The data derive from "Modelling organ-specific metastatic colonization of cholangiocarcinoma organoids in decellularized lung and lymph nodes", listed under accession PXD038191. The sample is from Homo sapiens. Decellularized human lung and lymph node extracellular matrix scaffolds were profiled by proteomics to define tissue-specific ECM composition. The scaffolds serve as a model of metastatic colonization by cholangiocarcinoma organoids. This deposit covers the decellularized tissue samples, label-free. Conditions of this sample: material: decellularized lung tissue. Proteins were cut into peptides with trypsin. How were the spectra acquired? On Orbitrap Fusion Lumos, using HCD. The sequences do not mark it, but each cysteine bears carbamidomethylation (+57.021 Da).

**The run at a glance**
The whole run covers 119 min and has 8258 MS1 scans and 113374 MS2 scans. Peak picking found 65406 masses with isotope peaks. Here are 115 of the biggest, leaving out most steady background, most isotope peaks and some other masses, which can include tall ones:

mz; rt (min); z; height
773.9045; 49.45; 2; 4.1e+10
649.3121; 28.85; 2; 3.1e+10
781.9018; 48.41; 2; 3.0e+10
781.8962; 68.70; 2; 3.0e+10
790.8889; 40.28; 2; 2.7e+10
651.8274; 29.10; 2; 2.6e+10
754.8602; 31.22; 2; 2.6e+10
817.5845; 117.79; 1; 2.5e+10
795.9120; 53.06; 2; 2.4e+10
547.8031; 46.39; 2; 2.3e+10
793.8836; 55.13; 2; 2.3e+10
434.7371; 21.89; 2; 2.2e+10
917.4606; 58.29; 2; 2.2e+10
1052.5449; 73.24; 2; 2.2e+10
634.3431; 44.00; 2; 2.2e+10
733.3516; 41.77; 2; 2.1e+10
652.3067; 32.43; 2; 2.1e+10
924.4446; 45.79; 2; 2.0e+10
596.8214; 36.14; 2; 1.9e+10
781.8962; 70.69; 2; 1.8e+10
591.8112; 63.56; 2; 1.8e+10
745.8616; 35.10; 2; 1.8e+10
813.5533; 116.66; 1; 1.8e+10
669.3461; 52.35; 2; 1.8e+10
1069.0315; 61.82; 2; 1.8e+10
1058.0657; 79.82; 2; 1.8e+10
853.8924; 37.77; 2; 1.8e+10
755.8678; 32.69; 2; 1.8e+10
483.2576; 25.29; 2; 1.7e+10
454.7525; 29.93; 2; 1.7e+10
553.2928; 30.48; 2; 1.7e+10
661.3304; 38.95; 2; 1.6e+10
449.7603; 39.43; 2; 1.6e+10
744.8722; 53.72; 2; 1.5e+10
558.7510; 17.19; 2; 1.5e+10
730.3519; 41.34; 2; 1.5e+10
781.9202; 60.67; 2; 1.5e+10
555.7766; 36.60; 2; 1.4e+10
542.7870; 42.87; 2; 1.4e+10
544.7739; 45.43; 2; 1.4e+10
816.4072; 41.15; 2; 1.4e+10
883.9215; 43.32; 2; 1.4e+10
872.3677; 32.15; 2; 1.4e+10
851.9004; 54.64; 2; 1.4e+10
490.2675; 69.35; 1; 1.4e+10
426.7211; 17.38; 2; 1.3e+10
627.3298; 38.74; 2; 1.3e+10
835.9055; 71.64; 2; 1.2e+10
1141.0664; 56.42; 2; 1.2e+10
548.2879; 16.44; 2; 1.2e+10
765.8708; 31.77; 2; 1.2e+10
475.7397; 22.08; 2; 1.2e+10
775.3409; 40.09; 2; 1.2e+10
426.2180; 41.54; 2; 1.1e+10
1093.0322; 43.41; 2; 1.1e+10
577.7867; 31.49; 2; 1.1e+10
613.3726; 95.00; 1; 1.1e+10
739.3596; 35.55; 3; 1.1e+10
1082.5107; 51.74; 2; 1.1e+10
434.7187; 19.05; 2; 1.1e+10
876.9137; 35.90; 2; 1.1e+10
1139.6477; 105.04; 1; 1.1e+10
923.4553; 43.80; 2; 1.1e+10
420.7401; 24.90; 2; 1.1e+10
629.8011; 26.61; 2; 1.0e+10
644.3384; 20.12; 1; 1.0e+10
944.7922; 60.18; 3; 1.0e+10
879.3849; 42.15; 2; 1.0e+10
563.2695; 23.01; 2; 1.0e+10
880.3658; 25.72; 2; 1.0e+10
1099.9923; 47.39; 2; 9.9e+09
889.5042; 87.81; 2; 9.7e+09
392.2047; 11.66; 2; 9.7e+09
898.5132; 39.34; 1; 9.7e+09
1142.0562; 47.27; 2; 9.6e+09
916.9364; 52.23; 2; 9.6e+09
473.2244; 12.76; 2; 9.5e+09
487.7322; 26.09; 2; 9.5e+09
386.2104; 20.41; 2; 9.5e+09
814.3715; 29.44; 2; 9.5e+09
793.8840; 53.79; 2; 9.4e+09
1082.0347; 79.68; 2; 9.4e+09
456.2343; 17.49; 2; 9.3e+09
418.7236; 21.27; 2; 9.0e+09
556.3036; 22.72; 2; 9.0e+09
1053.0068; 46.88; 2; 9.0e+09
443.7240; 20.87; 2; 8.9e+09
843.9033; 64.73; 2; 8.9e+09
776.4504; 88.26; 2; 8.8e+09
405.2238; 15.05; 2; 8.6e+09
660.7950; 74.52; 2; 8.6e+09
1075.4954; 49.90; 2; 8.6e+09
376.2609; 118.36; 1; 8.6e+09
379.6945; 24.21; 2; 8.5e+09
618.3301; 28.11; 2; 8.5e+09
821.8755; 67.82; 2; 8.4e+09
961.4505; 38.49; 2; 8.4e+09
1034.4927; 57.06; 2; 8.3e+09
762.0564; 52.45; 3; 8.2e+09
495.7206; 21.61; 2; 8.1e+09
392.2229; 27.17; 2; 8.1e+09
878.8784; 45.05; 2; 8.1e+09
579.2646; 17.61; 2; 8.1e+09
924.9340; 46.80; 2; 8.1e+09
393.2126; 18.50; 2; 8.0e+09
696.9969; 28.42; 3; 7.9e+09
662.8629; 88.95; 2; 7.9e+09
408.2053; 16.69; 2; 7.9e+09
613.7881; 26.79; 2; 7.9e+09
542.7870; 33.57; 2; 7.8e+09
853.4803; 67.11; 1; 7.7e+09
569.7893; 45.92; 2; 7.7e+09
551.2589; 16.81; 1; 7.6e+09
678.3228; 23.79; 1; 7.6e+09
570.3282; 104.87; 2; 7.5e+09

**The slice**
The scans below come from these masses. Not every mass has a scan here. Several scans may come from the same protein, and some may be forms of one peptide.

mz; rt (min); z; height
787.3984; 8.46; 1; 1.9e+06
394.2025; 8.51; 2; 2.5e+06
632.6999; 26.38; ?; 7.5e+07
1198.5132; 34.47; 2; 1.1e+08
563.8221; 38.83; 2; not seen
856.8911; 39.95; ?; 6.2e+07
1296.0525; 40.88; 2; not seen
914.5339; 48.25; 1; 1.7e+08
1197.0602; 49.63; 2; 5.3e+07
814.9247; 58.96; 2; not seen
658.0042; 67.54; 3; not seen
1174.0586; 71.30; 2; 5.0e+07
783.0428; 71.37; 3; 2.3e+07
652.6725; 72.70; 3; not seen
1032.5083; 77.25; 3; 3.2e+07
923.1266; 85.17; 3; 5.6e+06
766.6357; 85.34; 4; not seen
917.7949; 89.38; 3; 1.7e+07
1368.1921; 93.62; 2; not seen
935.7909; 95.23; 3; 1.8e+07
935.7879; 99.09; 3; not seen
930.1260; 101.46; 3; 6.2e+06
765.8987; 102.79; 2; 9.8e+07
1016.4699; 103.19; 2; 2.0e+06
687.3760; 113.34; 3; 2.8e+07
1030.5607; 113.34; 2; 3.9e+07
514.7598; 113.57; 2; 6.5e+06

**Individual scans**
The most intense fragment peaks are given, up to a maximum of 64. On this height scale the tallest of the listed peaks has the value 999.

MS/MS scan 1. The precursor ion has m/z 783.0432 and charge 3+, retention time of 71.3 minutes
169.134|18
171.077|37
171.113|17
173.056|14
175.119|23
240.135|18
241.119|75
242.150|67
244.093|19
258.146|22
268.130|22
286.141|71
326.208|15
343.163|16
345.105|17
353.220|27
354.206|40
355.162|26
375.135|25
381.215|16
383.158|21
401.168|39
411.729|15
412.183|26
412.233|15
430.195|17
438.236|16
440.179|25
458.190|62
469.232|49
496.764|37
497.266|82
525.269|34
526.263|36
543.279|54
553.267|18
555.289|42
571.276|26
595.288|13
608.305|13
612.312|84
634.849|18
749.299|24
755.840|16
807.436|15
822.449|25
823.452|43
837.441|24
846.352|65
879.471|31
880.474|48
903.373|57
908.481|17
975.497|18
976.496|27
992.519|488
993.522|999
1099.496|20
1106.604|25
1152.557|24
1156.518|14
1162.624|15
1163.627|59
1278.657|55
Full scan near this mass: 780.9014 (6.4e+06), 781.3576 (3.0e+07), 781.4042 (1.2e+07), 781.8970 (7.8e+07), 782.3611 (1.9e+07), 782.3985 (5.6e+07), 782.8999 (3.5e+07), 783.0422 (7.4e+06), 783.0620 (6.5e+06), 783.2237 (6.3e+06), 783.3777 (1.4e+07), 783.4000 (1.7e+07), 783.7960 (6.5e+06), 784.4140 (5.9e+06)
Call: DGLQGPVGLP(+15.99)GP(+15.99)AGPVGP(+15.99)P(+15.99)GEDGDK
How sure: 35%
Could also be: something unlisted, probability 65%
Source protein: Collagen alpha-1(V) chain (COL5A1, P20908), if the peptide is right
Peak assignments:
| m/z | ion |
|---|---|
| 173.056 | b2 |
| 258.146 | a3 |
| 268.130 | b3-H2O |
| 286.141 | b3 |
| 755.840 | y16++ |
| 846.352 | y8 |
| 903.373 | y9 |
| 1099.496 | y11 |
| 1156.518 | y12 |

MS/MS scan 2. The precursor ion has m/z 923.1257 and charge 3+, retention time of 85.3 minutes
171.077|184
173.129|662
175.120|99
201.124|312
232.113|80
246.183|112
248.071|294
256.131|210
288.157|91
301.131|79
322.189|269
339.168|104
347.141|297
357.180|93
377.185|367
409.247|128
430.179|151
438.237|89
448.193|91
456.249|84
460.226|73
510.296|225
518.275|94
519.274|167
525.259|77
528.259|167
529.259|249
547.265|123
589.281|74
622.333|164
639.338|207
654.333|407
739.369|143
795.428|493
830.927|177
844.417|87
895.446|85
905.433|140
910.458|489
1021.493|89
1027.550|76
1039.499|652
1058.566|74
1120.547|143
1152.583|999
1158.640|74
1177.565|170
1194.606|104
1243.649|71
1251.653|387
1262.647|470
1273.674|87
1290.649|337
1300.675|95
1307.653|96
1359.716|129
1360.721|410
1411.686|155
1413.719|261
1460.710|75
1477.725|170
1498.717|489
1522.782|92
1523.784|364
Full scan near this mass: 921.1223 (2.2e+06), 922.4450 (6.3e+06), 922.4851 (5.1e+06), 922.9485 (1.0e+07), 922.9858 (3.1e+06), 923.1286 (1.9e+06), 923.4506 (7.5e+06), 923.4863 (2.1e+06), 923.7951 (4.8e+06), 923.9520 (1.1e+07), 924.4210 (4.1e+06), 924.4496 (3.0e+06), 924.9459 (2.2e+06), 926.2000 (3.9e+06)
Call: no peptide assigned

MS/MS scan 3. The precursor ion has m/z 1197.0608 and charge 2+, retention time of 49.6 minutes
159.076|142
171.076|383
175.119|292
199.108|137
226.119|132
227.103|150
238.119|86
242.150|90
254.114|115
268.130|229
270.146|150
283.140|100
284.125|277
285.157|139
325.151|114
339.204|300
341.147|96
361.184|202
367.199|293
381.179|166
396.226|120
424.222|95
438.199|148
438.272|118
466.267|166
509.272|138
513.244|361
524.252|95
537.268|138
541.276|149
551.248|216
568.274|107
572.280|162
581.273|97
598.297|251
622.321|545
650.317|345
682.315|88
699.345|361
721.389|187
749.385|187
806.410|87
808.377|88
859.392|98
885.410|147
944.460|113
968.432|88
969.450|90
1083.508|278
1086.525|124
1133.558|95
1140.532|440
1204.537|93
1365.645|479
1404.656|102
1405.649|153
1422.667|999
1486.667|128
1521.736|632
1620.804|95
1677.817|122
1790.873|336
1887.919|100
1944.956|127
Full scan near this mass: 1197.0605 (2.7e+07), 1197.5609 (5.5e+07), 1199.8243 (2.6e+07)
Call: TGP(+15.99)P(+15.99)GPP(+15.99)GVVGPQGPTGETGPM(+15.99)GER
How sure: 10%
Could also be: TGPP(+15.99)GP(+15.99)P(+15.99)GVVGPQGPTGETGPM(+15.99)GER, probability 10%; TGP(+15.99)P(+15.99)GPP(+15.99)GVVGPQGPTGETGP(+15.99)MGER, probability 5%; TGPP(+15.99)GP(+15.99)P(+15.99)GVVGPQGPTGETGP(+15.99)MGER, probability 5%; something unlisted, probability 70%
Same sequence; the site is what is uncertain.
Source protein: Collagen alpha-1(V) chain (COL5A1, P20908), if the peptide is right
Peak assignments, taking the likeliest candidate:
| m/z | ion |
|---|---|
| 159.076 | b2 |
| 175.119 | y1 |
| 254.114 | b3-H2O |
| 361.184 | y3 |
| 541.276 | y5-CH4SO |
| 598.297 | y6-CH4SO |
| 699.345 | y7-CH4SO |
| 808.377 | b9 |
| 885.410 | y9-CH4SO |
| 1083.508 | y11-CH4SO |
| 1140.532 | y12-CH4SO |
| 1204.537 | y12 |
| 1365.645 | y14-CH4SO |
| 1422.667 | y15-CH4SO |
| 1486.667 | y15 |
| 1521.736 | y16-CH4SO |
| 1620.804 | y17-CH4SO |
| 1677.817 | y18-CH4SO |
| 1790.873 | y19-CH4SO |
| 1887.919 | y20-CH4SO |
| 1944.956 | y21-CH4SO |

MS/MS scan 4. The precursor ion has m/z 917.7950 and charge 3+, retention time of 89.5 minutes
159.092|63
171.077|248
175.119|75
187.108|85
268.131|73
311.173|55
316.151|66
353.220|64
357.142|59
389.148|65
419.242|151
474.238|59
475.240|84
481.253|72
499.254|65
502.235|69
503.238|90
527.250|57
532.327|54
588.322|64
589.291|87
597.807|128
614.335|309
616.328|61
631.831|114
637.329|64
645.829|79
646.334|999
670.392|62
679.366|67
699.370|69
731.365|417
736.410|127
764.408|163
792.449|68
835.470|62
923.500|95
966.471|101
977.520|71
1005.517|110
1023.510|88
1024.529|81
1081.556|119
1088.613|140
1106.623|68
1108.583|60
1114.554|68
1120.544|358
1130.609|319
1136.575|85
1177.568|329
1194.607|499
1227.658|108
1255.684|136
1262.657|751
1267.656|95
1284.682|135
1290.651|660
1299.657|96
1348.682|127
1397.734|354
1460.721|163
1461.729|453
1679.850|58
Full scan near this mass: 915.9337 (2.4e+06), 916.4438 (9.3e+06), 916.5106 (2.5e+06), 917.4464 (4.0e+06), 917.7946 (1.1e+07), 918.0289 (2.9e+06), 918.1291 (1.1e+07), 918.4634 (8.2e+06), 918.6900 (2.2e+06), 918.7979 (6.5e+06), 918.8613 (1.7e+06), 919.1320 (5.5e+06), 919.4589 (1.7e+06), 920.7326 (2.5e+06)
Call: GP(+15.99)PGRP(+15.99)GLP(+15.99)GADGLP(+15.99)GPP(+15.99)GTMLM(+15.99)LPFR
How sure: 40%
Could also be: GPP(+15.99)GRP(+15.99)GLP(+15.99)GADGLP(+15.99)GPP(+15.99)GTMLM(+15.99)LPFR, probability 30%; something unlisted, probability 30%
Same sequence; the site is what is uncertain.
Source protein: Collagen alpha-1(V) chain (COL5A1, P20908) (or a close relative), if the peptide is right
Peak assignments, taking the likeliest candidate:
| m/z | ion |
|---|---|
| 171.077 | b2 |
| 175.119 | y1 |
| 268.131 | b3 |
| 357.142 | int. P(+15.99)GAD |
| 419.242 | y3 |
| 481.253 | b5 |
| 527.250 | int. P(+15.99)GADGL |
| 532.327 | y4 |
| 589.291 | b13++ |
| 597.807 | y10++ |
| 614.335 | y11-CH4SO++ |
| 637.329 | y11-H2O++ |
| 645.829 | b14++ |
| 646.334 | y11++ |
| 679.366 | y5 |
| 699.370 | y13-CH4SO++ |
| 731.365 | y13++ |
| 736.410 | a8 |
| 764.408 | b8 |
| 792.449 | y6 |
| 977.520 | a11 |
| 1005.517 | b11 |
| 1024.529 | y8 |
| 1081.556 | y9 |
| 1120.544 | b12 |
| 1130.609 | y10-CH4SO |
| 1177.568 | b13 |
| 1194.607 | y10 |
| 1227.658 | y11-CH4SO |
| 1262.657 | a14 |
| 1284.682 | y12-CH4SO |
| 1290.651 | b14 |
| 1348.682 | y12 |
| 1397.734 | y13-CH4SO |
| 1460.721 | b16 |
| 1461.729 | y13 |

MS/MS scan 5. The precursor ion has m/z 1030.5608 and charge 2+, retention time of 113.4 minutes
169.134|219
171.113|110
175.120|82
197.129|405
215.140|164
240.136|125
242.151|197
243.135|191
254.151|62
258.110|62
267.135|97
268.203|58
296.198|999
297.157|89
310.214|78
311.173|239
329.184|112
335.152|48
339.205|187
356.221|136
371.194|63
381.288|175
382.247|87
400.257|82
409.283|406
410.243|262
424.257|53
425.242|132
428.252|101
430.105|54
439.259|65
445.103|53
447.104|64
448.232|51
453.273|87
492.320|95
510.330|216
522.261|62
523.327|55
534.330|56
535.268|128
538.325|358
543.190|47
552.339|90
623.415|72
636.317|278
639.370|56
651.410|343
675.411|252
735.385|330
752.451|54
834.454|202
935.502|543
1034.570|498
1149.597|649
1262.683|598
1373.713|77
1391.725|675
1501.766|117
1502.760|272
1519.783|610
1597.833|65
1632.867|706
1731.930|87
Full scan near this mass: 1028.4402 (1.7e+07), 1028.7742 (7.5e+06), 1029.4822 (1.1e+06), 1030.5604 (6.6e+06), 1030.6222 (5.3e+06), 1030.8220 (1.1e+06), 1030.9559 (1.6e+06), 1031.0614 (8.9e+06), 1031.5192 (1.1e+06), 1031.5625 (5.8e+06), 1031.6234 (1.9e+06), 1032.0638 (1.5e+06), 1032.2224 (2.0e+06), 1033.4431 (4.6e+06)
Call: GIASVLQELN(+0.98)VTVVTSLCR
How sure: 99%
Source protein: Neutrophil elastase (ELANE, P08246)
Peak assignments:
| m/z | ion |
|---|---|
| 171.113 | b2 |
| 175.120 | y1 |
| 215.140 | int. EL-CO |
| 242.151 | b3 |
| 243.135 | int. EL |
| 258.110 | int. QE |
| 311.173 | b4-H2O |
| 329.184 | b4 |
| 335.152 | y2 |
| 371.194 | int. LQE |
| 400.257 | a5 |
| 410.243 | b5-H2O |
| 428.252 | b5 |
| 448.232 | y3 |
| 523.327 | b6-H2O |
| 535.268 | y4 |
| 636.317 | y5 |
| 735.385 | y6 |
| 834.454 | y7 |
| 935.502 | y8 |
| 1034.570 | y9 |
| 1149.597 | y10 |
| 1262.683 | y11 |
| 1373.713 | y12-H2O |
| 1391.725 | y12 |
| 1501.766 | y13-H2O |
| 1502.760 | y13-NH3 |
| 1519.783 | y13 |
| 1632.867 | y14 |
| 1731.930 | y15 |

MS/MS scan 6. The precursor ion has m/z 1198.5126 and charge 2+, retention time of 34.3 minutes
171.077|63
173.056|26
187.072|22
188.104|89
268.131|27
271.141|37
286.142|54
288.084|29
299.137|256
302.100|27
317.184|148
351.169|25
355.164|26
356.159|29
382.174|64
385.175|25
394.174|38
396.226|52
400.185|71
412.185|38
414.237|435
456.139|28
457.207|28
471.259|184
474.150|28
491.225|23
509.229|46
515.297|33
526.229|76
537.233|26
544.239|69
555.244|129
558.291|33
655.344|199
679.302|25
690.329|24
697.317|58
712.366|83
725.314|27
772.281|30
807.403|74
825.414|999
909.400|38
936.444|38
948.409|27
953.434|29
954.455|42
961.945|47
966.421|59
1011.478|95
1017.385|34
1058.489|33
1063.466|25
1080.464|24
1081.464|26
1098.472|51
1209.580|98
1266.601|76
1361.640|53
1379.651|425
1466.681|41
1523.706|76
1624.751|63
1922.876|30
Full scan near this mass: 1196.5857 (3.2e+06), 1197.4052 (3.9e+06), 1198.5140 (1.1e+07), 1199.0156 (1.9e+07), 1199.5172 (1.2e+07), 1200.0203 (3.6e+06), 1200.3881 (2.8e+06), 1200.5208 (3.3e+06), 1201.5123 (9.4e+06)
Call: GDDGEP(+15.99)GQTGSP(+15.99)GPTGEP(+15.99)GPSGPP(+15.99)GK
How sure: 70%
Could also be: something unlisted, probability 30%
Source protein: Collagen alpha-1(V) chain (COL5A1, P20908), if the peptide is right
Peak assignments:
| m/z | ion |
|---|---|
| 171.077 | int. P(+15.99)G |
| 173.056 | b2 |
| 187.072 | int. GE |
| 268.131 | int. P(+15.99)GP |
| 288.084 | b3 |
| 299.137 | int. P(+15.99)GQ |
| 302.100 | int. DGE |
| 317.184 | y3 |
| 355.164 | int. SP(+15.99)GP |
| 385.175 | int. PTGE |
| 396.226 | y4-H2O |
| 400.185 | int. P(+15.99)GQT |
| 412.185 | int. P(+15.99)GPSG |
| 414.237 | y4 |
| 456.139 | b5-H2O |
| 457.207 | int. P(+15.99)GQTG |
| 471.259 | y5 |
| 474.150 | b5 |
| 544.239 | int. P(+15.99)GQTGS |
| 555.244 | int. P(+15.99)GPTGE |
| 558.291 | y6 |
| 655.344 | y7 |
| 690.329 | y15++ |
| 712.366 | y8 |
| 772.281 | b8 |
| 807.403 | y9-H2O |
| 825.414 | y9 |
| 936.444 | y10-H2O |
| 953.434 | y21-NH3++ |
| 954.455 | y10 |
| 961.945 | y21++ |
| 1011.478 | y11 |
| 1017.385 | b11 |
| 1209.580 | y13 |
| 1266.601 | y14 |
| 1361.640 | y15-H2O |
| 1379.651 | y15 |
| 1466.681 | y16 |
| 1523.706 | y17 |
| 1624.751 | y18 |
| 1922.876 | y21 |

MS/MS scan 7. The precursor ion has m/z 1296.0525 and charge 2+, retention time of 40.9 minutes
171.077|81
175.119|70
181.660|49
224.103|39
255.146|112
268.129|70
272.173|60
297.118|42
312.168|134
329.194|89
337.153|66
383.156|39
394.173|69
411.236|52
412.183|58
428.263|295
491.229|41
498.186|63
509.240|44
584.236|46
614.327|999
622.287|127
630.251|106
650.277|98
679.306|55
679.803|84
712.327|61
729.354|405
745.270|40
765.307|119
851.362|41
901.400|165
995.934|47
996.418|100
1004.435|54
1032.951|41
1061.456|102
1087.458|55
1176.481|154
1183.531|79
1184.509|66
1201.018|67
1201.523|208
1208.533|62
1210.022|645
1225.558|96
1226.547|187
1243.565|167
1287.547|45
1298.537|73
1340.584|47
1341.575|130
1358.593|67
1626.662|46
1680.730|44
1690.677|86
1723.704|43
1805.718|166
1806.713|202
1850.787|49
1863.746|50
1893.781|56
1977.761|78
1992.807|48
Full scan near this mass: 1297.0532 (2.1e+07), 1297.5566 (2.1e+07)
Call: GDP(+15.99)GPSGPP(+15.99)GPP(+15.99)GDDGERGDDGEVGPR
How sure: 65%
Could also be: something unlisted, probability 35%
Source protein: Collagen alpha-1(V) chain (COL5A1, P20908), if the peptide is right
Peak assignments:
| m/z | ion |
|---|---|
| 171.077 | int. P(+15.99)G |
| 175.119 | y1 |
| 255.146 | y2-NH3 |
| 268.129 | int. P(+15.99)GP |
| 272.173 | y2 |
| 312.168 | y3-NH3 |
| 329.194 | y3 |
| 383.156 | int. DP(+15.99)GP |
| 411.236 | y4-NH3 |
| 412.183 | int. P(+15.99)GPSG |
| 428.263 | y4 |
| 498.186 | int. PP(+15.99)GDD |
| 509.240 | int. P(+15.99)GPSGP |
| 584.236 | b7 |
| 614.327 | y6 |
| 679.803 | y13++ |
| 712.327 | y7-NH3 |
| 729.354 | y7 |
| 851.362 | b10 |
| 901.400 | y9 |
| 995.934 | y20-NH3++ |
| 1004.435 | y20++ |
| 1032.951 | y21++ |
| 1061.456 | b12 |
| 1201.018 | y25-H2O++ |
| 1201.523 | y25-NH3++ |
| 1210.022 | y25++ |
| 1225.558 | y12-H2O |
| 1226.547 | y12-NH3 |
| 1243.565 | y12 |
| 1287.547 | precursor-NH3++ |
| 1340.584 | y13-H2O |
| 1341.575 | y13-NH3 |
| 1358.593 | y13 |
| 1626.662 | y16-NH3 |
| 1690.677 | b18 |
| 1723.704 | y17-NH3 |
| 1893.781 | y19-NH3 |
| 1977.761 | b21 |

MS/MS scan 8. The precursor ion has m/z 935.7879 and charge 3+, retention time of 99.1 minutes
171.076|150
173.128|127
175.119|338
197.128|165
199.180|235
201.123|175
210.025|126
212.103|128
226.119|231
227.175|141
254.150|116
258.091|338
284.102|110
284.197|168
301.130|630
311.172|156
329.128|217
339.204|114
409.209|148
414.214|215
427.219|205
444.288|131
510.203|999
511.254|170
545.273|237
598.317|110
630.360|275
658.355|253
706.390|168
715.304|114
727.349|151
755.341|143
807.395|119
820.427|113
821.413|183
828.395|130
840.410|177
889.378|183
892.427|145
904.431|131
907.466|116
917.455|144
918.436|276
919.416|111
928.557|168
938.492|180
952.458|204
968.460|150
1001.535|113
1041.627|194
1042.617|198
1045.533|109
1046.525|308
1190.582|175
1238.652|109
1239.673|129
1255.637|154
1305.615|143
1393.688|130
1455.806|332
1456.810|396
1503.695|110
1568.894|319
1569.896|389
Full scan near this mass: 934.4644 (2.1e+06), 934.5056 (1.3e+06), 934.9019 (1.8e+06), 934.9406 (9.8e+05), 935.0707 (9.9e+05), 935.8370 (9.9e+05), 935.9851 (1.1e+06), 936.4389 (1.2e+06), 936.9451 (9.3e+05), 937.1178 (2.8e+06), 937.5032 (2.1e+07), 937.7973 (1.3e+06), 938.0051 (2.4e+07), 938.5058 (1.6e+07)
Call: IIGIFSGHQWVDM(+15.99)N(+0.98)GSPQDFN(+0.98)VAVR
How sure: 85%
Could also be: something unlisted, probability 15%
Source protein: Serine protease 23 (PRSS23, O95084)
Peak assignments:
| m/z | ion |
|---|---|
| 175.119 | y1 |
| 199.180 | a2 |
| 227.175 | b2 |
| 284.197 | b3 |
| 444.288 | y4 |
| 706.390 | y6 |
| 821.413 | y7 |
| 1046.525 | y9 |
| 1190.582 | y11 |
| 1238.652 | b11 |
| 1305.615 | y12 |

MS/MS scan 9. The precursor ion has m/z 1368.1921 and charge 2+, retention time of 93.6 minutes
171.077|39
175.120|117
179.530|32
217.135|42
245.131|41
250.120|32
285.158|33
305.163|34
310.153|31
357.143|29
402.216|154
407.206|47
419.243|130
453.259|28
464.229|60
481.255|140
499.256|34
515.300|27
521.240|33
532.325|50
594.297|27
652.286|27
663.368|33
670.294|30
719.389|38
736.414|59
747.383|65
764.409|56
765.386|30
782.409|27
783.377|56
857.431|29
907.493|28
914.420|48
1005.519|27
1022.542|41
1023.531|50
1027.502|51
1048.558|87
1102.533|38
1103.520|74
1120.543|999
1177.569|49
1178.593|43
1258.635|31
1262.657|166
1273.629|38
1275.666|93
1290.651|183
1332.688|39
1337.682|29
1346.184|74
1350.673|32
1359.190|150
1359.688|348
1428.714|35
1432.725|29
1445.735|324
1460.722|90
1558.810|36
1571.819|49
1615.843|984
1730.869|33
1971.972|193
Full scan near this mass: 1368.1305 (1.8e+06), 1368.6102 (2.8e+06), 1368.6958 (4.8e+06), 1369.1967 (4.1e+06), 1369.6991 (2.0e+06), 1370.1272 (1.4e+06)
Call: GPP(+15.99)GRP(+15.99)GLP(+15.99)GADGLP(+15.99)GPP(+15.99)GTMLMLPFR
How sure: 55%
Could also be: GP(+15.99)PGRP(+15.99)GLP(+15.99)GADGLP(+15.99)GPP(+15.99)GTMLMLPFR, probability 15%; something unlisted, probability 30%
Same sequence; the site is what is uncertain.
Source protein: Collagen alpha-1(V) chain (COL5A1, P20908) (or a close relative), if the peptide is right
Peak assignments, taking the likeliest candidate:
| m/z | ion |
|---|---|
| 171.077 | int. P(+15.99)G |
| 175.120 | y1 |
| 217.135 | int. PF-CO |
| 245.131 | int. PF |
| 250.120 | b3-H2O |
| 305.163 | y2-NH3 |
| 357.143 | int. P(+15.99)GAD |
| 402.216 | y3-NH3 |
| 419.243 | y3 |
| 453.259 | a5 |
| 464.229 | b5-NH3 |
| 481.255 | b5 |
| 515.300 | y4-NH3 |
| 532.325 | y4 |
| 594.297 | b6 |
| 663.368 | y5 |
| 736.414 | a8 |
| 747.383 | b8-NH3 |
| 764.409 | b8 |
| 857.431 | y16-NH3++ |
| 907.493 | y7 |
| 1005.519 | b11 |
| 1102.533 | b23++ |
| 1103.520 | b12-NH3 |
| 1120.543 | b12 |
| 1177.569 | b13 |
| 1258.635 | y11-NH3 |
| 1262.657 | a14 |
| 1273.629 | b14-NH3 |
| 1275.666 | y11 |
| 1290.651 | b14 |
| 1332.688 | y12 |
| 1359.190 | precursor-H2O++ |
| 1359.688 | precursor-NH3++ |
| 1428.714 | y13-NH3 |
| 1432.725 | a16 |
| 1445.735 | y13 |
| 1460.722 | b16 |
| 1558.810 | y14 |
| 1615.843 | y15 |
| 1730.869 | y16 |
| 1971.972 | y19 |

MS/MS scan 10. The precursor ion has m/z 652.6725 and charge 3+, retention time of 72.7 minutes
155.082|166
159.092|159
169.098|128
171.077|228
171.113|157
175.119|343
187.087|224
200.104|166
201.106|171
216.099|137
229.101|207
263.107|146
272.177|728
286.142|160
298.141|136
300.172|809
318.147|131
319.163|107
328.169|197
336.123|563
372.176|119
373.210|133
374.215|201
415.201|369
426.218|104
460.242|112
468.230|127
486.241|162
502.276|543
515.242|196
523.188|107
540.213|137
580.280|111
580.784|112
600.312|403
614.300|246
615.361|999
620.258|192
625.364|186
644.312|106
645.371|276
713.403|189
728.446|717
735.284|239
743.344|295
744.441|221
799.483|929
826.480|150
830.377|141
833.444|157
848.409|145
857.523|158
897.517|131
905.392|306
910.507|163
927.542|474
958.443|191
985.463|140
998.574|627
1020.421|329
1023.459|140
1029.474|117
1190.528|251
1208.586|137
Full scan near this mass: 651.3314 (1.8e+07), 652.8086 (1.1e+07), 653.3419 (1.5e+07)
Call: PMVSAQESQAQAILQQAR
How sure: 99%
Source protein: Collagen alpha-1(V) chain (COL5A1, P20908)
Peak assignments:
| m/z | ion |
|---|---|
| 175.119 | y1 |
| 200.104 | int. AQ |
| 201.106 | a2 |
| 216.099 | int. SQ |
| 229.101 | b2 |
| 300.172 | a3 |
| 328.169 | b3 |
| 374.215 | y3 |
| 415.201 | b4 |
| 468.230 | b5-H2O |
| 486.241 | b5 |
| 502.276 | y4 |
| 614.300 | b6 |
| 615.361 | y5 |
| 728.446 | y6 |
| 743.344 | b7 |
| 799.483 | y7 |
| 830.377 | b8 |
| 910.507 | y8-NH3 |
| 927.542 | y8 |
| 958.443 | b9 |
| 998.574 | y9 |
| 1029.474 | b10 |

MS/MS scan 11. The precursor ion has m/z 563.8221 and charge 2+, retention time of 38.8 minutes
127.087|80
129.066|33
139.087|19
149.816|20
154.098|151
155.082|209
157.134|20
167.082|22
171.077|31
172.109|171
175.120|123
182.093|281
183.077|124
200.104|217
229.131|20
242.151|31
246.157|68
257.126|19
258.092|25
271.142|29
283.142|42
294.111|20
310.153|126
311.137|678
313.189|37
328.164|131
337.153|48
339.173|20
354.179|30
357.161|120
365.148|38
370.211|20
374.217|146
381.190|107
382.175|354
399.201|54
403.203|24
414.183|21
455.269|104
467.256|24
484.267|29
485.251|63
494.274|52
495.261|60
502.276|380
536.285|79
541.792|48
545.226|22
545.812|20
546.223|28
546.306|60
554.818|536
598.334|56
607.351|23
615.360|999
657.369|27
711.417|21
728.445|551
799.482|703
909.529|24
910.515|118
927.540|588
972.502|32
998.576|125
Compared with scan 10, the neutral mass is about 829.37 Da lighter. The peaks in common include that scan's y1, y3, y4, y5, y6, y7, y8 and y9. Moved by the same mass: that scan's b10 to 200.104 (b2 here).
Call: QAQAILQQAR
How sure: 99%
Source protein: Collagen alpha-1(V) chain (COL5A1, P20908) (or a close relative)
Peak assignments:
| m/z | ion |
|---|---|
| 172.109 | a2 |
| 175.120 | y1 |
| 182.093 | b2-H2O |
| 183.077 | b2-NH3 |
| 200.104 | b2 |
| 229.131 | y2-NH3 |
| 242.151 | int. LQ |
| 246.157 | y2 |
| 257.126 | int. QQ |
| 271.142 | int. AQA |
| 310.153 | b3-H2O |
| 311.137 | b3-NH3 |
| 313.189 | int. QAI |
| 328.164 | b3 |
| 370.211 | int. LQQ |
| 374.217 | y3 |
| 381.190 | b4-H2O |
| 382.175 | b4-NH3 |
| 399.201 | b4 |
| 484.267 | y4-H2O |
| 485.251 | y4-NH3 |
| 494.274 | b5-H2O |
| 495.261 | b5-NH3 |
| 502.276 | y4 |
| 554.818 | precursor-H2O++ |
| 598.334 | y5-NH3 |
| 615.360 | y5 |
| 711.417 | y6-NH3 |
| 728.445 | y6 |
| 799.482 | y7 |
| 910.515 | y8-NH3 |
| 927.540 | y8 |
| 998.576 | y9 |

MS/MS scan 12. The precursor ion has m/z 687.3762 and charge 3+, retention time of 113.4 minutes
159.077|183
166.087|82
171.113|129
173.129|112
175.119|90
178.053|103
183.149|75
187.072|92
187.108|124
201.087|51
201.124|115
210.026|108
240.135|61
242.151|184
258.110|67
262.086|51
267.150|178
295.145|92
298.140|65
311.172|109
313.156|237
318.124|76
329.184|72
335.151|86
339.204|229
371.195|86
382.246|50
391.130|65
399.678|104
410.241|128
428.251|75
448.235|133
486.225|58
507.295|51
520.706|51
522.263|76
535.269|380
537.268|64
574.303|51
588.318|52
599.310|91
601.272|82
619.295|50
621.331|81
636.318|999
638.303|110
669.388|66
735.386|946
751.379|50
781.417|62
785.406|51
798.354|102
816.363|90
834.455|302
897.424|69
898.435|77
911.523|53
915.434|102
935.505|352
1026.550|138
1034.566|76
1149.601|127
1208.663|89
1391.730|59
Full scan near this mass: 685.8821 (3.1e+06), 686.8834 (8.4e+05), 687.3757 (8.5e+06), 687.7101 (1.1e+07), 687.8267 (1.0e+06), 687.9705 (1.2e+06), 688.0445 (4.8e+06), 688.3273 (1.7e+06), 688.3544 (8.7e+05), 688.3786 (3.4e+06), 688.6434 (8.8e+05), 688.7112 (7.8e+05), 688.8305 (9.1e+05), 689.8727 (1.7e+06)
The same neutral mass as scan 5, in a different charge state and at about the same time. Recurring here: scan 5's y4, y5, y6, y7, y8, y9, y10 and y12.
Call: GIASVLQELN(+0.98)VTVVTSLCR
How sure: 99%
Source protein: Neutrophil elastase (ELANE, P08246)
Peak assignments:
| m/z | ion |
|---|---|
| 159.077 | int. AS |
| 171.113 | b2 |
| 173.129 | int. VT-CO |
| 175.119 | y1 |
| 187.108 | int. SV |
| 201.124 | int. VT |
| 242.151 | b3 |
| 258.110 | int. QE |
| 311.172 | b4-H2O |
| 318.124 | y2-NH3 |
| 329.184 | b4 |
| 335.151 | y2 |
| 371.195 | int. LQE |
| 410.241 | b5-H2O |
| 428.251 | b5 |
| 448.235 | y3 |
| 486.225 | int. QELN(+0.98) |
| 535.269 | y4 |
| 619.295 | y5-NH3 |
| 636.318 | y5 |
| 669.388 | b7 |
| 735.386 | y6 |
| 751.379 | y13-H2O++ |
| 781.417 | b8-NH3 |
| 834.455 | y7 |
| 911.523 | b9 |
| 935.505 | y8 |
| 1026.550 | b10 |
| 1034.566 | y9 |
| 1149.601 | y10 |
| 1208.663 | b12-H2O |
| 1391.730 | y12 |

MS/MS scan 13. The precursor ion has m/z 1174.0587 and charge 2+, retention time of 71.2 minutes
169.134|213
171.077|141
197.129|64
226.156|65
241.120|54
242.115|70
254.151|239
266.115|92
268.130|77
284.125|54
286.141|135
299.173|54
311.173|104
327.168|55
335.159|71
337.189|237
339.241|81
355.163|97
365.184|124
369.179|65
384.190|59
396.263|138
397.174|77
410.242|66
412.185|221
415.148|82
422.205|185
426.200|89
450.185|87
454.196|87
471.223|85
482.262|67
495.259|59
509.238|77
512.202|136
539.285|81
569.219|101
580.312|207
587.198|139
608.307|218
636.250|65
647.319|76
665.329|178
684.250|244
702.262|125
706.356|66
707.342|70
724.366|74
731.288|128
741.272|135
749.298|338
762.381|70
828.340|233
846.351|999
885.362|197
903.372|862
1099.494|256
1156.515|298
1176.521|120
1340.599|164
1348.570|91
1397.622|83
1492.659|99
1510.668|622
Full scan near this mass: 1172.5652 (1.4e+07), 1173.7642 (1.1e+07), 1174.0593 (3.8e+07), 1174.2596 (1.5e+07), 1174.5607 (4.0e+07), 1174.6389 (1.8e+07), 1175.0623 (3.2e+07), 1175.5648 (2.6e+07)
Call: unknown

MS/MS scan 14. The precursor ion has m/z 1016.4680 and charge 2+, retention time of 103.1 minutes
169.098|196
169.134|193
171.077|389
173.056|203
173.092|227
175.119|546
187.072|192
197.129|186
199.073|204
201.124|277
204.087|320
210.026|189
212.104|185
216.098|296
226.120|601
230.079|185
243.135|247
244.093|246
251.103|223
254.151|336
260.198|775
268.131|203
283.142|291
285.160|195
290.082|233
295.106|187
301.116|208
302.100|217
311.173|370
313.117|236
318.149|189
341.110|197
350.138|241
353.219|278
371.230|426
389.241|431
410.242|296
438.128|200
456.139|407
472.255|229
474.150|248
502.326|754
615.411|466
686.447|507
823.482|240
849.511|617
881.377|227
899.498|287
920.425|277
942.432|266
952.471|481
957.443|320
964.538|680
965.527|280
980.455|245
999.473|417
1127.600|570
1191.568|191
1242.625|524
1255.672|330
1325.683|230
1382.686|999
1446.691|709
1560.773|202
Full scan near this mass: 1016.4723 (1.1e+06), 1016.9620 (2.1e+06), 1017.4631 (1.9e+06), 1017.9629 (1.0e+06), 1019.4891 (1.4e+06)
Call: GN(+0.98)ANDIGM(+15.99)DYDYALLELK
How sure: 98%
Source protein: Serine protease 23 (PRSS23, O95084)
Peak assignments:
| m/z | ion |
|---|---|
| 173.056 | b2 |
| 216.098 | a3 |
| 244.093 | b3 |
| 260.198 | y2 |
| 301.116 | int. N(+0.98)AN |
| 318.149 | int. IGM(+15.99) |
| 341.110 | b4-NH3 |
| 350.138 | int. DYA |
| 371.230 | y3-H2O |
| 389.241 | y3 |
| 456.139 | b5-NH3 |
| 502.326 | y4 |
| 615.411 | y5 |
| 686.447 | y6 |
| 849.511 | y7 |
| 964.538 | y8 |
| 1127.600 | y9 |
| 1242.625 | y10 |
| 1382.686 | y12-CH4SO |
| 1446.691 | y12 |

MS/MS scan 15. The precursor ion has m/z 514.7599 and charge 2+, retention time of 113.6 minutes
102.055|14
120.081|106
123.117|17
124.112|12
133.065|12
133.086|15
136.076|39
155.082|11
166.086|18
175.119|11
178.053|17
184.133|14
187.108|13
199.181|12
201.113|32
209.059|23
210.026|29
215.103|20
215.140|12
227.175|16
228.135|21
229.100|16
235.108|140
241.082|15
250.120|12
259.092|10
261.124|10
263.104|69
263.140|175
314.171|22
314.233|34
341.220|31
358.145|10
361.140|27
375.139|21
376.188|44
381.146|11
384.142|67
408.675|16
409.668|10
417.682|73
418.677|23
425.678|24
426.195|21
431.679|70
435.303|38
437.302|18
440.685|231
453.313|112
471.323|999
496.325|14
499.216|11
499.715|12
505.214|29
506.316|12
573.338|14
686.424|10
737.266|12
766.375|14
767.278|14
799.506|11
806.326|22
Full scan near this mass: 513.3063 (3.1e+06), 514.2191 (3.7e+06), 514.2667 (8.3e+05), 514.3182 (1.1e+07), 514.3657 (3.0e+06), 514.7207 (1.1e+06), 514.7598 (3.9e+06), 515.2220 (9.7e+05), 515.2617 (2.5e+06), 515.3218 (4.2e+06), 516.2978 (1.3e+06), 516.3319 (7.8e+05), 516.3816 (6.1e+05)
Call: DFLLNYPF
How sure: 55%
Could also be: something unlisted, probability 45%
Source protein: Serine protease 23 (PRSS23, O95084), if the peptide is right
Peak assignments:
| m/z | ion |
|---|---|
| 120.081 | Imm-F |
| 136.076 | Imm-Y |
| 166.086 | y1 |
| 235.108 | a2 |
| 263.104 | b2 |
| 263.140 | y2 |
| 341.220 | int. LLN |
| 376.188 | b3 |
| 766.375 | b6 |

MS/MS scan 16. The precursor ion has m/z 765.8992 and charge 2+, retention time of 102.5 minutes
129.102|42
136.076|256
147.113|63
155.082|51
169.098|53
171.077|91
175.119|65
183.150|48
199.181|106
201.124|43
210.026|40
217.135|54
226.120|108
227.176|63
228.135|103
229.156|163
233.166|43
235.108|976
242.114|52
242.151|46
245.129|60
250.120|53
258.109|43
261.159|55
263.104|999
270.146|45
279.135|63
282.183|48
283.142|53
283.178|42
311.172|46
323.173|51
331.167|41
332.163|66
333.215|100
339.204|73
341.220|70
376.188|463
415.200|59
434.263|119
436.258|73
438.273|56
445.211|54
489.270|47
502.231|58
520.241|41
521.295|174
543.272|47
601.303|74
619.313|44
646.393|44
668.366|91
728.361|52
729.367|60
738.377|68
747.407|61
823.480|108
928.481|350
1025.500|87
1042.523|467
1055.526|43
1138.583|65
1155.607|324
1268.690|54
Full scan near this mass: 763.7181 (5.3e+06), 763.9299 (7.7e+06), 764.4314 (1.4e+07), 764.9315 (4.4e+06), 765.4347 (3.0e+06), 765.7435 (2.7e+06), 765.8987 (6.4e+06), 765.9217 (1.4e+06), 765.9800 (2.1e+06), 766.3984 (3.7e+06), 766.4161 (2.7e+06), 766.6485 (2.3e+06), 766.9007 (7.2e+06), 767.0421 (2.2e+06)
Call: DFLLNYPFSTSVK
How sure: 99%
Source protein: Serine protease 23 (PRSS23, O95084)
Peak assignments:
| m/z | ion |
|---|---|
| 129.102 | y1-H2O |
| 136.076 | Imm-Y |
| 147.113 | y1 |
| 199.181 | int. LL-CO |
| 217.135 | int. PF-CO |
| 227.176 | int. LL |
| 228.135 | int. LN |
| 229.156 | y2-NH3 |
| 233.166 | int. FL-CO |
| 235.108 | a2 |
| 245.129 | int. PF |
| 261.159 | int. FL |
| 263.104 | b2 |
| 332.163 | int. PFS |
| 333.215 | y3 |
| 341.220 | int. LLN |
| 376.188 | b3 |
| 434.263 | y4 |
| 489.270 | b4 |
| 520.241 | int. PFSTS |
| 521.295 | y5 |
| 619.313 | int. PFSTSV |
| 668.366 | y6 |
| 747.407 | y7-H2O |
| 928.481 | y8 |
| 1025.500 | y9-NH3 |
| 1042.523 | y9 |
| 1138.583 | y10-NH3 |
| 1155.607 | y10 |
| 1268.690 | y11 |

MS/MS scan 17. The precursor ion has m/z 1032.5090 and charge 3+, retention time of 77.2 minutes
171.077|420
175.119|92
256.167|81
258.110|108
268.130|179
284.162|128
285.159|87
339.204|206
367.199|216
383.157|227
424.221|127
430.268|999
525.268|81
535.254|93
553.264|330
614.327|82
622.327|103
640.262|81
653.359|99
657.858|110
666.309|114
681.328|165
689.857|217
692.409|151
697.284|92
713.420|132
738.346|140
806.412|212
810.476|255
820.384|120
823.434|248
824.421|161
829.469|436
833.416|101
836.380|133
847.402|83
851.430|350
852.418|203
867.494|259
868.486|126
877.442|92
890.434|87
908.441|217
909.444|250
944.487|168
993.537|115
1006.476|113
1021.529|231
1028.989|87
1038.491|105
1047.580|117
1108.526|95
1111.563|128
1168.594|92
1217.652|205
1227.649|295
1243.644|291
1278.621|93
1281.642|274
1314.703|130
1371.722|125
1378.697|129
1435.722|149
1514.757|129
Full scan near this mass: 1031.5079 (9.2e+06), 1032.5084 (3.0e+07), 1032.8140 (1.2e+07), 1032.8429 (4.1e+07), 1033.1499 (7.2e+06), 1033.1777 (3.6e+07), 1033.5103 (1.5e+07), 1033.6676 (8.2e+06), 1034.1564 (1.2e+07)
Call: GIP(+15.99)GPVGEQGLP(+15.99)GSP(+15.99)GPDGPP(+15.99)GPM(+15.99)GPP(+15.99)GLP(+15.99)GLK
How sure: 25%
Could also be: GIP(+15.99)GPVGEQGLP(+15.99)GSP(+15.99)GPDGPP(+15.99)GP(+15.99)MGPP(+15.99)GLP(+15.99)GLK, probability 10%; something unlisted, probability 65%
Same sequence; the site is what is uncertain.
Source protein: Collagen alpha-1(V) chain (COL5A1, P20908), if the peptide is right
Peak assignments, taking the likeliest candidate:
| m/z | ion |
|---|---|
| 256.167 | a3 |
| 258.110 | int. P(+15.99)GS |
| 268.130 | int. P(+15.99)GP |
| 284.162 | b3 |
| 367.199 | int. P(+15.99)GPV |
| 383.157 | int. P(+15.99)GPD |
| 424.221 | int. P(+15.99)GPVG |
| 430.268 | y4 |
| 553.264 | int. P(+15.99)GPVGE |
| 657.858 | y14-CH4SO++ |
| 689.857 | y14++ |
| 713.420 | y7 |
| 810.476 | y8 |
| 823.434 | a9 |
| 824.421 | y17++ |
| 833.416 | b9-H2O |
| 851.430 | b9 |
| 867.494 | y9 |
| 877.442 | y19-CH4SO++ |
| 890.434 | b10-H2O |
| 908.441 | b10 |
| 909.444 | y19++ |
| 993.537 | a11 |
| 1021.529 | b11 |
| 1028.989 | y22-H2O++ |
| 1047.580 | y11-CH4SO |
| 1111.563 | y11 |
| 1168.594 | y12 |
| 1217.652 | y13-CH4SO |
| 1278.621 | b14 |
| 1281.642 | y13 |
| 1314.703 | y14-CH4SO |
| 1371.722 | y15-CH4SO |
| 1378.697 | y14 |
| 1435.722 | y15 |

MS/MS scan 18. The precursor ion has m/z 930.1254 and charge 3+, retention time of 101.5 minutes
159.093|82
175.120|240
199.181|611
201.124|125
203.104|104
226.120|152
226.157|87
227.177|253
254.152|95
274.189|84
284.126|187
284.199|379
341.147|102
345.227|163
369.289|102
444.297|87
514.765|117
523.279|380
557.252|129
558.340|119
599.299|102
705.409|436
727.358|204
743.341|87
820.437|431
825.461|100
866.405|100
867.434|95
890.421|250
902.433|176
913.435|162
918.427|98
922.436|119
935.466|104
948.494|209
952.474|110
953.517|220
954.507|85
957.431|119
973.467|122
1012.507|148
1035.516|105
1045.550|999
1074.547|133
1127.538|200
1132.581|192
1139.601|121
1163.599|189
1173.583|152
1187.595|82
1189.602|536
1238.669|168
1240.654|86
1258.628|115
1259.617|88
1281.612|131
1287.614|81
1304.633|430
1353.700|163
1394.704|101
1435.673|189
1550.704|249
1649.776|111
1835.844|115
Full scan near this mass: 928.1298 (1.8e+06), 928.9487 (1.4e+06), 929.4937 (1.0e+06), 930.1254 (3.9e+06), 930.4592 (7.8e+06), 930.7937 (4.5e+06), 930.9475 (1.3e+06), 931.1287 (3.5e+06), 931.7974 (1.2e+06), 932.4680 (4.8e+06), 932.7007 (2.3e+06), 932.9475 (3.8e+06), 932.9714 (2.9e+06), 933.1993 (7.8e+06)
Relative to scan 8, this peptide measures about 16.99 Da lighter. The peaks in common include scan 8's b2, b3, b11, y1 and y4.
Call: IIGIFSGHQWVDMN(+0.98)GSPQDFNVAVR
How sure: 99%
Source protein: Serine protease 23 (PRSS23, O95084)
Peak assignments:
| m/z | ion |
|---|---|
| 159.093 | Imm-W |
| 175.120 | y1 |
| 199.181 | a2 |
| 226.120 | int. PQ |
| 227.177 | b2 |
| 274.189 | y2 |
| 284.199 | b3 |
| 341.147 | int. PQD |
| 345.227 | y3 |
| 444.297 | y4 |
| 514.765 | y9-NH3++ |
| 523.279 | y9++ |
| 558.340 | y5 |
| 705.409 | y6 |
| 820.437 | y7 |
| 825.461 | b8 |
| 918.427 | y16++ |
| 948.494 | y8 |
| 953.517 | b9 |
| 1045.550 | y9 |
| 1132.581 | y10 |
| 1139.601 | b10 |
| 1189.602 | y11 |
| 1238.669 | b11 |
| 1281.612 | y23++ |
| 1287.614 | y12-NH3 |
| 1304.633 | y12 |
| 1353.700 | b12 |
| 1435.673 | y13 |
| 1550.704 | y14 |
| 1649.776 | y15 |
| 1835.844 | y16 |

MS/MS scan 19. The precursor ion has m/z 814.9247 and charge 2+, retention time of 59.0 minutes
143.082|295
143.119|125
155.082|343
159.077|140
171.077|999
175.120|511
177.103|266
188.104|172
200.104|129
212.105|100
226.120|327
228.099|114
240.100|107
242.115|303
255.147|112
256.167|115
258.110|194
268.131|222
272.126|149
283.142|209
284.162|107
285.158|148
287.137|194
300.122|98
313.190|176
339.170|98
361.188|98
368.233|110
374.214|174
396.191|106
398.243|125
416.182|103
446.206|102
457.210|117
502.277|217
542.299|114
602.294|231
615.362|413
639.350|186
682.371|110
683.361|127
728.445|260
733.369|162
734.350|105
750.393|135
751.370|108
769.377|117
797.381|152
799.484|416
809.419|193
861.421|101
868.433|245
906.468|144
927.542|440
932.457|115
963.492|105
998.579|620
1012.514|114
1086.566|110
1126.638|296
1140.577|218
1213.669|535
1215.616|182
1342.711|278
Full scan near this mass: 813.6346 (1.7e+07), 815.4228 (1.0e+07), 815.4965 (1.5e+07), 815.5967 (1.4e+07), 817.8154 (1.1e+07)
Compared with scan 10, the neutral mass is about 327.16 Da lighter. The peaks in common include that scan's y1, y3, y4, y5, y6, y7, y8 and y9. Shifted by that mass: scan 10's b5 to 159.077 (b2 here), b6 to 287.137 (b3 here), b7 to 416.182 (b4 here).
Call: SAQESQAQAILQQAR
How sure: 99%
Source protein: Collagen alpha-1(V) chain (COL5A1, P20908)
Peak assignments:
| m/z | ion |
|---|---|
| 159.077 | b2 |
| 175.120 | y1 |
| 287.137 | b3 |
| 313.190 | int. QAI |
| 374.214 | y3 |
| 416.182 | b4 |
| 502.277 | y4 |
| 615.362 | y5 |
| 728.445 | y6 |
| 799.484 | y7 |
| 927.542 | y8 |
| 998.579 | y9 |
| 1126.638 | y10 |
| 1213.669 | y11 |
| 1342.711 | y12 |

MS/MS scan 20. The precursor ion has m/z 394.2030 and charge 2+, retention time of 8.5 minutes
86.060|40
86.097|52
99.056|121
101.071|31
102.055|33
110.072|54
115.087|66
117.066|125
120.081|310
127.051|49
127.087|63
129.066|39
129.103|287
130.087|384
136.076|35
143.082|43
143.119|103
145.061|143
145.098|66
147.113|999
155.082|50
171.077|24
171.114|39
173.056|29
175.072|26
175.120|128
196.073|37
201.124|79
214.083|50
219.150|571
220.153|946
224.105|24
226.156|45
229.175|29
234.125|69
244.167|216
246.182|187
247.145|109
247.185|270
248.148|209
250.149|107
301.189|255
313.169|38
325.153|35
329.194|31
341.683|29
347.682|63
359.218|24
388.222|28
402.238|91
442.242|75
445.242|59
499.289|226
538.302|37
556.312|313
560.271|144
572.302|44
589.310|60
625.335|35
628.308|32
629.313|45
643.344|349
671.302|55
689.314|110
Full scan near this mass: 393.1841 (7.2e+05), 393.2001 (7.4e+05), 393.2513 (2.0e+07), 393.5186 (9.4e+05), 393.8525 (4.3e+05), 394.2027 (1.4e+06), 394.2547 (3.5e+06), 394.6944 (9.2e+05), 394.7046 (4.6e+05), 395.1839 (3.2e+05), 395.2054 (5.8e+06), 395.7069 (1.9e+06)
Call: GSSGPTGPK
How sure: 99%
Source protein: Collagen alpha-1(V) chain (COL5A1, P20908)
Peak assignments:
| m/z | ion |
|---|---|
| 117.066 | a2 |
| 127.051 | b2-H2O |
| 127.087 | int. GP-CO |
| 129.103 | y1-H2O |
| 130.087 | y1-NH3 |
| 145.061 | b2 |
| 147.113 | y1 |
| 155.082 | int. GP |
| 175.072 | int. SS |
| 214.083 | b3-H2O |
| 226.156 | y2-H2O |
| 244.167 | y2 |
| 250.149 | y5++ |
| 301.189 | y3 |
| 313.169 | y7-H2O++ |
| 402.238 | y4 |
| 499.289 | y5 |
| 538.302 | y6-H2O |
| 556.312 | y6 |
| 625.335 | y7-H2O |
| 643.344 | y7 |

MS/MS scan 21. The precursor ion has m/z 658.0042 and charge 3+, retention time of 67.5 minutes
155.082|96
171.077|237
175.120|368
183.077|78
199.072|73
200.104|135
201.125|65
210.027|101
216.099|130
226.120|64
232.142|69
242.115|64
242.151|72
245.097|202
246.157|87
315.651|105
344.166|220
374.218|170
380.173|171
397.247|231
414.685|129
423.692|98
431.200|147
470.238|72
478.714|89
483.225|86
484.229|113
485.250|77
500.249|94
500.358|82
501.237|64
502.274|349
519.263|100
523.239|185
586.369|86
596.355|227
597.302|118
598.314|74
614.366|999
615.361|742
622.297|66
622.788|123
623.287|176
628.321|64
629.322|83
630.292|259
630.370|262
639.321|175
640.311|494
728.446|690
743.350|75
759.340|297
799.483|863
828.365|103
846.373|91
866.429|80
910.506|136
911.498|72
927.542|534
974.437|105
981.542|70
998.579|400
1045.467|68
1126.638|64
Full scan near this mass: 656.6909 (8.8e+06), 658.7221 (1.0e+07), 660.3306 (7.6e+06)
Compared with scan 10, the neutral mass is about 16.00 Da heavier. Shared peaks include that scan's y1, y3, y4, y5, y6, y7, y8 and y9. Shifted by that mass: scan 10's b2 to 245.097, b3 to 344.166, b4 to 431.200, b6 to 630.292, b7 to 759.340.
Call: PM(+15.99)VSAQESQAQAILQQAR
How sure: 55%
Could also be: P(+15.99)MVSAQESQAQAILQQAR, probability 45%
Same sequence; the site is what is uncertain.
Source protein: Collagen alpha-1(V) chain (COL5A1, P20908)
Peak assignments, taking the likeliest candidate:
| m/z | ion |
|---|---|
| 175.120 | y1 |
| 200.104 | int. AQ |
| 216.099 | int. SQ |
| 242.151 | int. LQ |
| 245.097 | b2 |
| 246.157 | y2 |
| 344.166 | b3 |
| 374.218 | y3 |
| 431.200 | b4 |
| 484.229 | b5-H2O |
| 485.250 | y4-NH3 |
| 502.274 | y4 |
| 615.361 | y5 |
| 630.292 | b6 |
| 728.446 | y6 |
| 759.340 | b7 |
| 799.483 | y7 |
| 828.365 | b8-H2O |
| 846.373 | b8 |
| 927.542 | y8 |
| 974.437 | b9 |
| 998.579 | y9 |
| 1045.467 | b10 |
| 1126.638 | y10 |

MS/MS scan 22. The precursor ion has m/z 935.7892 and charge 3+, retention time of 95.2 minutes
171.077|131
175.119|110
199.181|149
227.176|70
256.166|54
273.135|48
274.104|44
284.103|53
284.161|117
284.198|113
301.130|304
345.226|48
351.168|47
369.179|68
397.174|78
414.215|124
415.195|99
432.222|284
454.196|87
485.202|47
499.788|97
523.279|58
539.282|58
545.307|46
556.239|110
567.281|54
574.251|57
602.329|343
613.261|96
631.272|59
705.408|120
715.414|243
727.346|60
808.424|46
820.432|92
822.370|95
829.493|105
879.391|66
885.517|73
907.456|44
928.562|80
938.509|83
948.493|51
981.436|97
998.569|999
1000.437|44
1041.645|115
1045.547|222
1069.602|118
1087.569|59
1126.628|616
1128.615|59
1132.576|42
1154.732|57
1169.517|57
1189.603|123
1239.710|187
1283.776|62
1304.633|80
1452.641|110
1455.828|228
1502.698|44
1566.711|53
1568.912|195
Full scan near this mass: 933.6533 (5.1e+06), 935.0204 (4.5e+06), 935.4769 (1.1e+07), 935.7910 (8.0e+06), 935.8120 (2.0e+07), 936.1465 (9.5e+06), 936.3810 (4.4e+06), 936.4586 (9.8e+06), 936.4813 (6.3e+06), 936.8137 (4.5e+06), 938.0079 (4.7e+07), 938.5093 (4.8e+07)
Call: IIGIFSGHQWVDM(+15.99)N(+0.98)GSPQDFNVAVR as its M+1 isotope
How sure: 85%
Could also be: something unlisted, probability 15%
Source protein: Serine protease 23 (PRSS23, O95084)
Peak assignments:
| m/z | ion |
|---|---|
| 175.119 | y1 |
| 199.181 | a2 |
| 227.176 | b2 |
| 284.198 | b3 |
| 345.226 | y3 |
| 523.279 | y9++ |
| 705.408 | y6 |
| 820.432 | y7 |
| 948.493 | y8 |
| 981.436 | y17-H2O++ |
| 1045.547 | y9 |
| 1132.576 | y10 |
| 1189.603 | y11 |
| 1304.633 | y12 |
| 1502.698 | y14-CH4SO |
| 1566.711 | y14 |

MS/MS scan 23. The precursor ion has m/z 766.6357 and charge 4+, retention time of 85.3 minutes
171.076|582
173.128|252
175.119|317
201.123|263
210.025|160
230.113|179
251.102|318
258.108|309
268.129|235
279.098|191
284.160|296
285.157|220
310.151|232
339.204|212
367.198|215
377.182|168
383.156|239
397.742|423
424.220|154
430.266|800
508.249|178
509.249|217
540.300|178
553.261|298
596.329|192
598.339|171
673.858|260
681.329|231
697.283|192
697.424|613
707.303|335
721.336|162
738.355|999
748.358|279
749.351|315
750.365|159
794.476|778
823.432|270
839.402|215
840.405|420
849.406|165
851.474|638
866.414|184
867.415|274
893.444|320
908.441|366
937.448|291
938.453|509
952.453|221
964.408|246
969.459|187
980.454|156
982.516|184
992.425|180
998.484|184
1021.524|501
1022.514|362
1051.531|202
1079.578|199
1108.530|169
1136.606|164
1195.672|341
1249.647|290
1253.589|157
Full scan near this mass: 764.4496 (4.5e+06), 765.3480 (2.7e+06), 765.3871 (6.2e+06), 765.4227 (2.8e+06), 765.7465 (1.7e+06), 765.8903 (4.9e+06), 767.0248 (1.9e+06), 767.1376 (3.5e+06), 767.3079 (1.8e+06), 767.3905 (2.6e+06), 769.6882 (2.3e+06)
Call: GIP(+15.99)GPVGEQGLP(+15.99)GSP(+15.99)GPDGPP(+15.99)GPMGPPGLP(+15.99)GLK
How sure: 30%
Could also be: something unlisted, probability 70%
Source protein: Collagen alpha-1(V) chain (COL5A1, P20908), if the peptide is right
Peak assignments:
| m/z | ion |
|---|---|
| 258.108 | int. P(+15.99)GS |
| 268.129 | int. P(+15.99)GP |
| 284.160 | b3 |
| 367.198 | int. P(+15.99)GPV |
| 383.156 | int. P(+15.99)GPD |
| 397.742 | y8++ |
| 424.220 | int. P(+15.99)GPVG |
| 430.266 | y4 |
| 540.300 | y11++ |
| 553.261 | int. P(+15.99)GPVGE |
| 673.858 | y14++ |
| 697.424 | y7 |
| 794.476 | y8 |
| 893.444 | y19++ |
| 908.441 | b10 |
| 1021.524 | b11 |
| 1079.578 | y11 |
| 1136.606 | y12 |
| 1249.647 | y13 |

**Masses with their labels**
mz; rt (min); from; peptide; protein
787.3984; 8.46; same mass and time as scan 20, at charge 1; GSSGPTGPK; COL5A1
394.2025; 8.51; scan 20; GSSGPTGPK; COL5A1
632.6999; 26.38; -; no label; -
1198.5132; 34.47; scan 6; GDDGEP(+15.99)GQTGSP(+15.99)GPTGEP(+15.99)GPSGPP(+15.99)GK (uncertain); COL5A1, if the peptide is right
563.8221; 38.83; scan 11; QAQAILQQAR; COL5A1 (or a close relative)
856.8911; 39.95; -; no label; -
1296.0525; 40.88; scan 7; GDP(+15.99)GPSGPP(+15.99)GPP(+15.99)GDDGERGDDGEVGPR (uncertain); COL5A1, if the peptide is right
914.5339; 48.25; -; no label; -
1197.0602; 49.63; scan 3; TGP(+15.99)P(+15.99)GPP(+15.99)GVVGPQGPTGETGPM(+15.99)GER (only a guess); COL5A1, if the peptide is right
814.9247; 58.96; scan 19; SAQESQAQAILQQAR; COL5A1
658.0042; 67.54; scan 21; PM(+15.99)VSAQESQAQAILQQAR (site uncertain); COL5A1
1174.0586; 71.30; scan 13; no label; -
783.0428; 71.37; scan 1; DGLQGPVGLP(+15.99)GP(+15.99)AGPVGP(+15.99)P(+15.99)GEDGDK (only a guess); COL5A1, if the peptide is right
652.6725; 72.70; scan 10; PMVSAQESQAQAILQQAR; COL5A1
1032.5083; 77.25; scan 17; GIP(+15.99)GPVGEQGLP(+15.99)GSP(+15.99)GPDGPP(+15.99)GPM(+15.99)GPP(+15.99)GLP(+15.99)GLK (only a guess); COL5A1, if the peptide is right
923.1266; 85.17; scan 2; no label; -
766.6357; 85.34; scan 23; GIP(+15.99)GPVGEQGLP(+15.99)GSP(+15.99)GPDGPP(+15.99)GPMGPPGLP(+15.99)GLK (only a guess); COL5A1, if the peptide is right
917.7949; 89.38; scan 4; GP(+15.99)PGRP(+15.99)GLP(+15.99)GADGLP(+15.99)GPP(+15.99)GTMLM(+15.99)LPFR (only a guess); COL5A1 (or a close relative), if the peptide is right
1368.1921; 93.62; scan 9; GPP(+15.99)GRP(+15.99)GLP(+15.99)GADGLP(+15.99)GPP(+15.99)GTMLMLPFR (uncertain); COL5A1 (or a close relative), if the peptide is right
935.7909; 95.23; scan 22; IIGIFSGHQWVDM(+15.99)N(+0.98)GSPQDFNVAVR as its M+1 isotope; PRSS23
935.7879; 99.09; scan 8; IIGIFSGHQWVDM(+15.99)N(+0.98)GSPQDFN(+0.98)VAVR; PRSS23
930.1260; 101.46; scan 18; IIGIFSGHQWVDMN(+0.98)GSPQDFNVAVR; PRSS23
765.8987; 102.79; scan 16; DFLLNYPFSTSVK; PRSS23
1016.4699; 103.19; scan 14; GN(+0.98)ANDIGM(+15.99)DYDYALLELK; PRSS23
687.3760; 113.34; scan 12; GIASVLQELN(+0.98)VTVVTSLCR; ELANE
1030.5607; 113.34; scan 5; GIASVLQELN(+0.98)VTVVTSLCR; ELANE
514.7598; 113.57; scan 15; DFLLNYPF (uncertain); PRSS23, if the peptide is right

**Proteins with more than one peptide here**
- Scans 8, 14, 16, 18 and 22: 3 peptides of Serine protease 23 (PRSS23, O95084). These scans cover residues 143-155, 236-253 and 336-360 of its 383 residues. Scan 15 may belong here too.
- Scans 10, 11, 19, 20 and 21: 4 peptides of Collagen alpha-1(V) chain (COL5A1, P20908). These scans cover residues 537-554 and 1546-1554 of its 1838 residues. 1 of the peptides could also come from a close relative. Scans 1, 3, 4, 6, 7, 9, 17 and 23 may belong here too.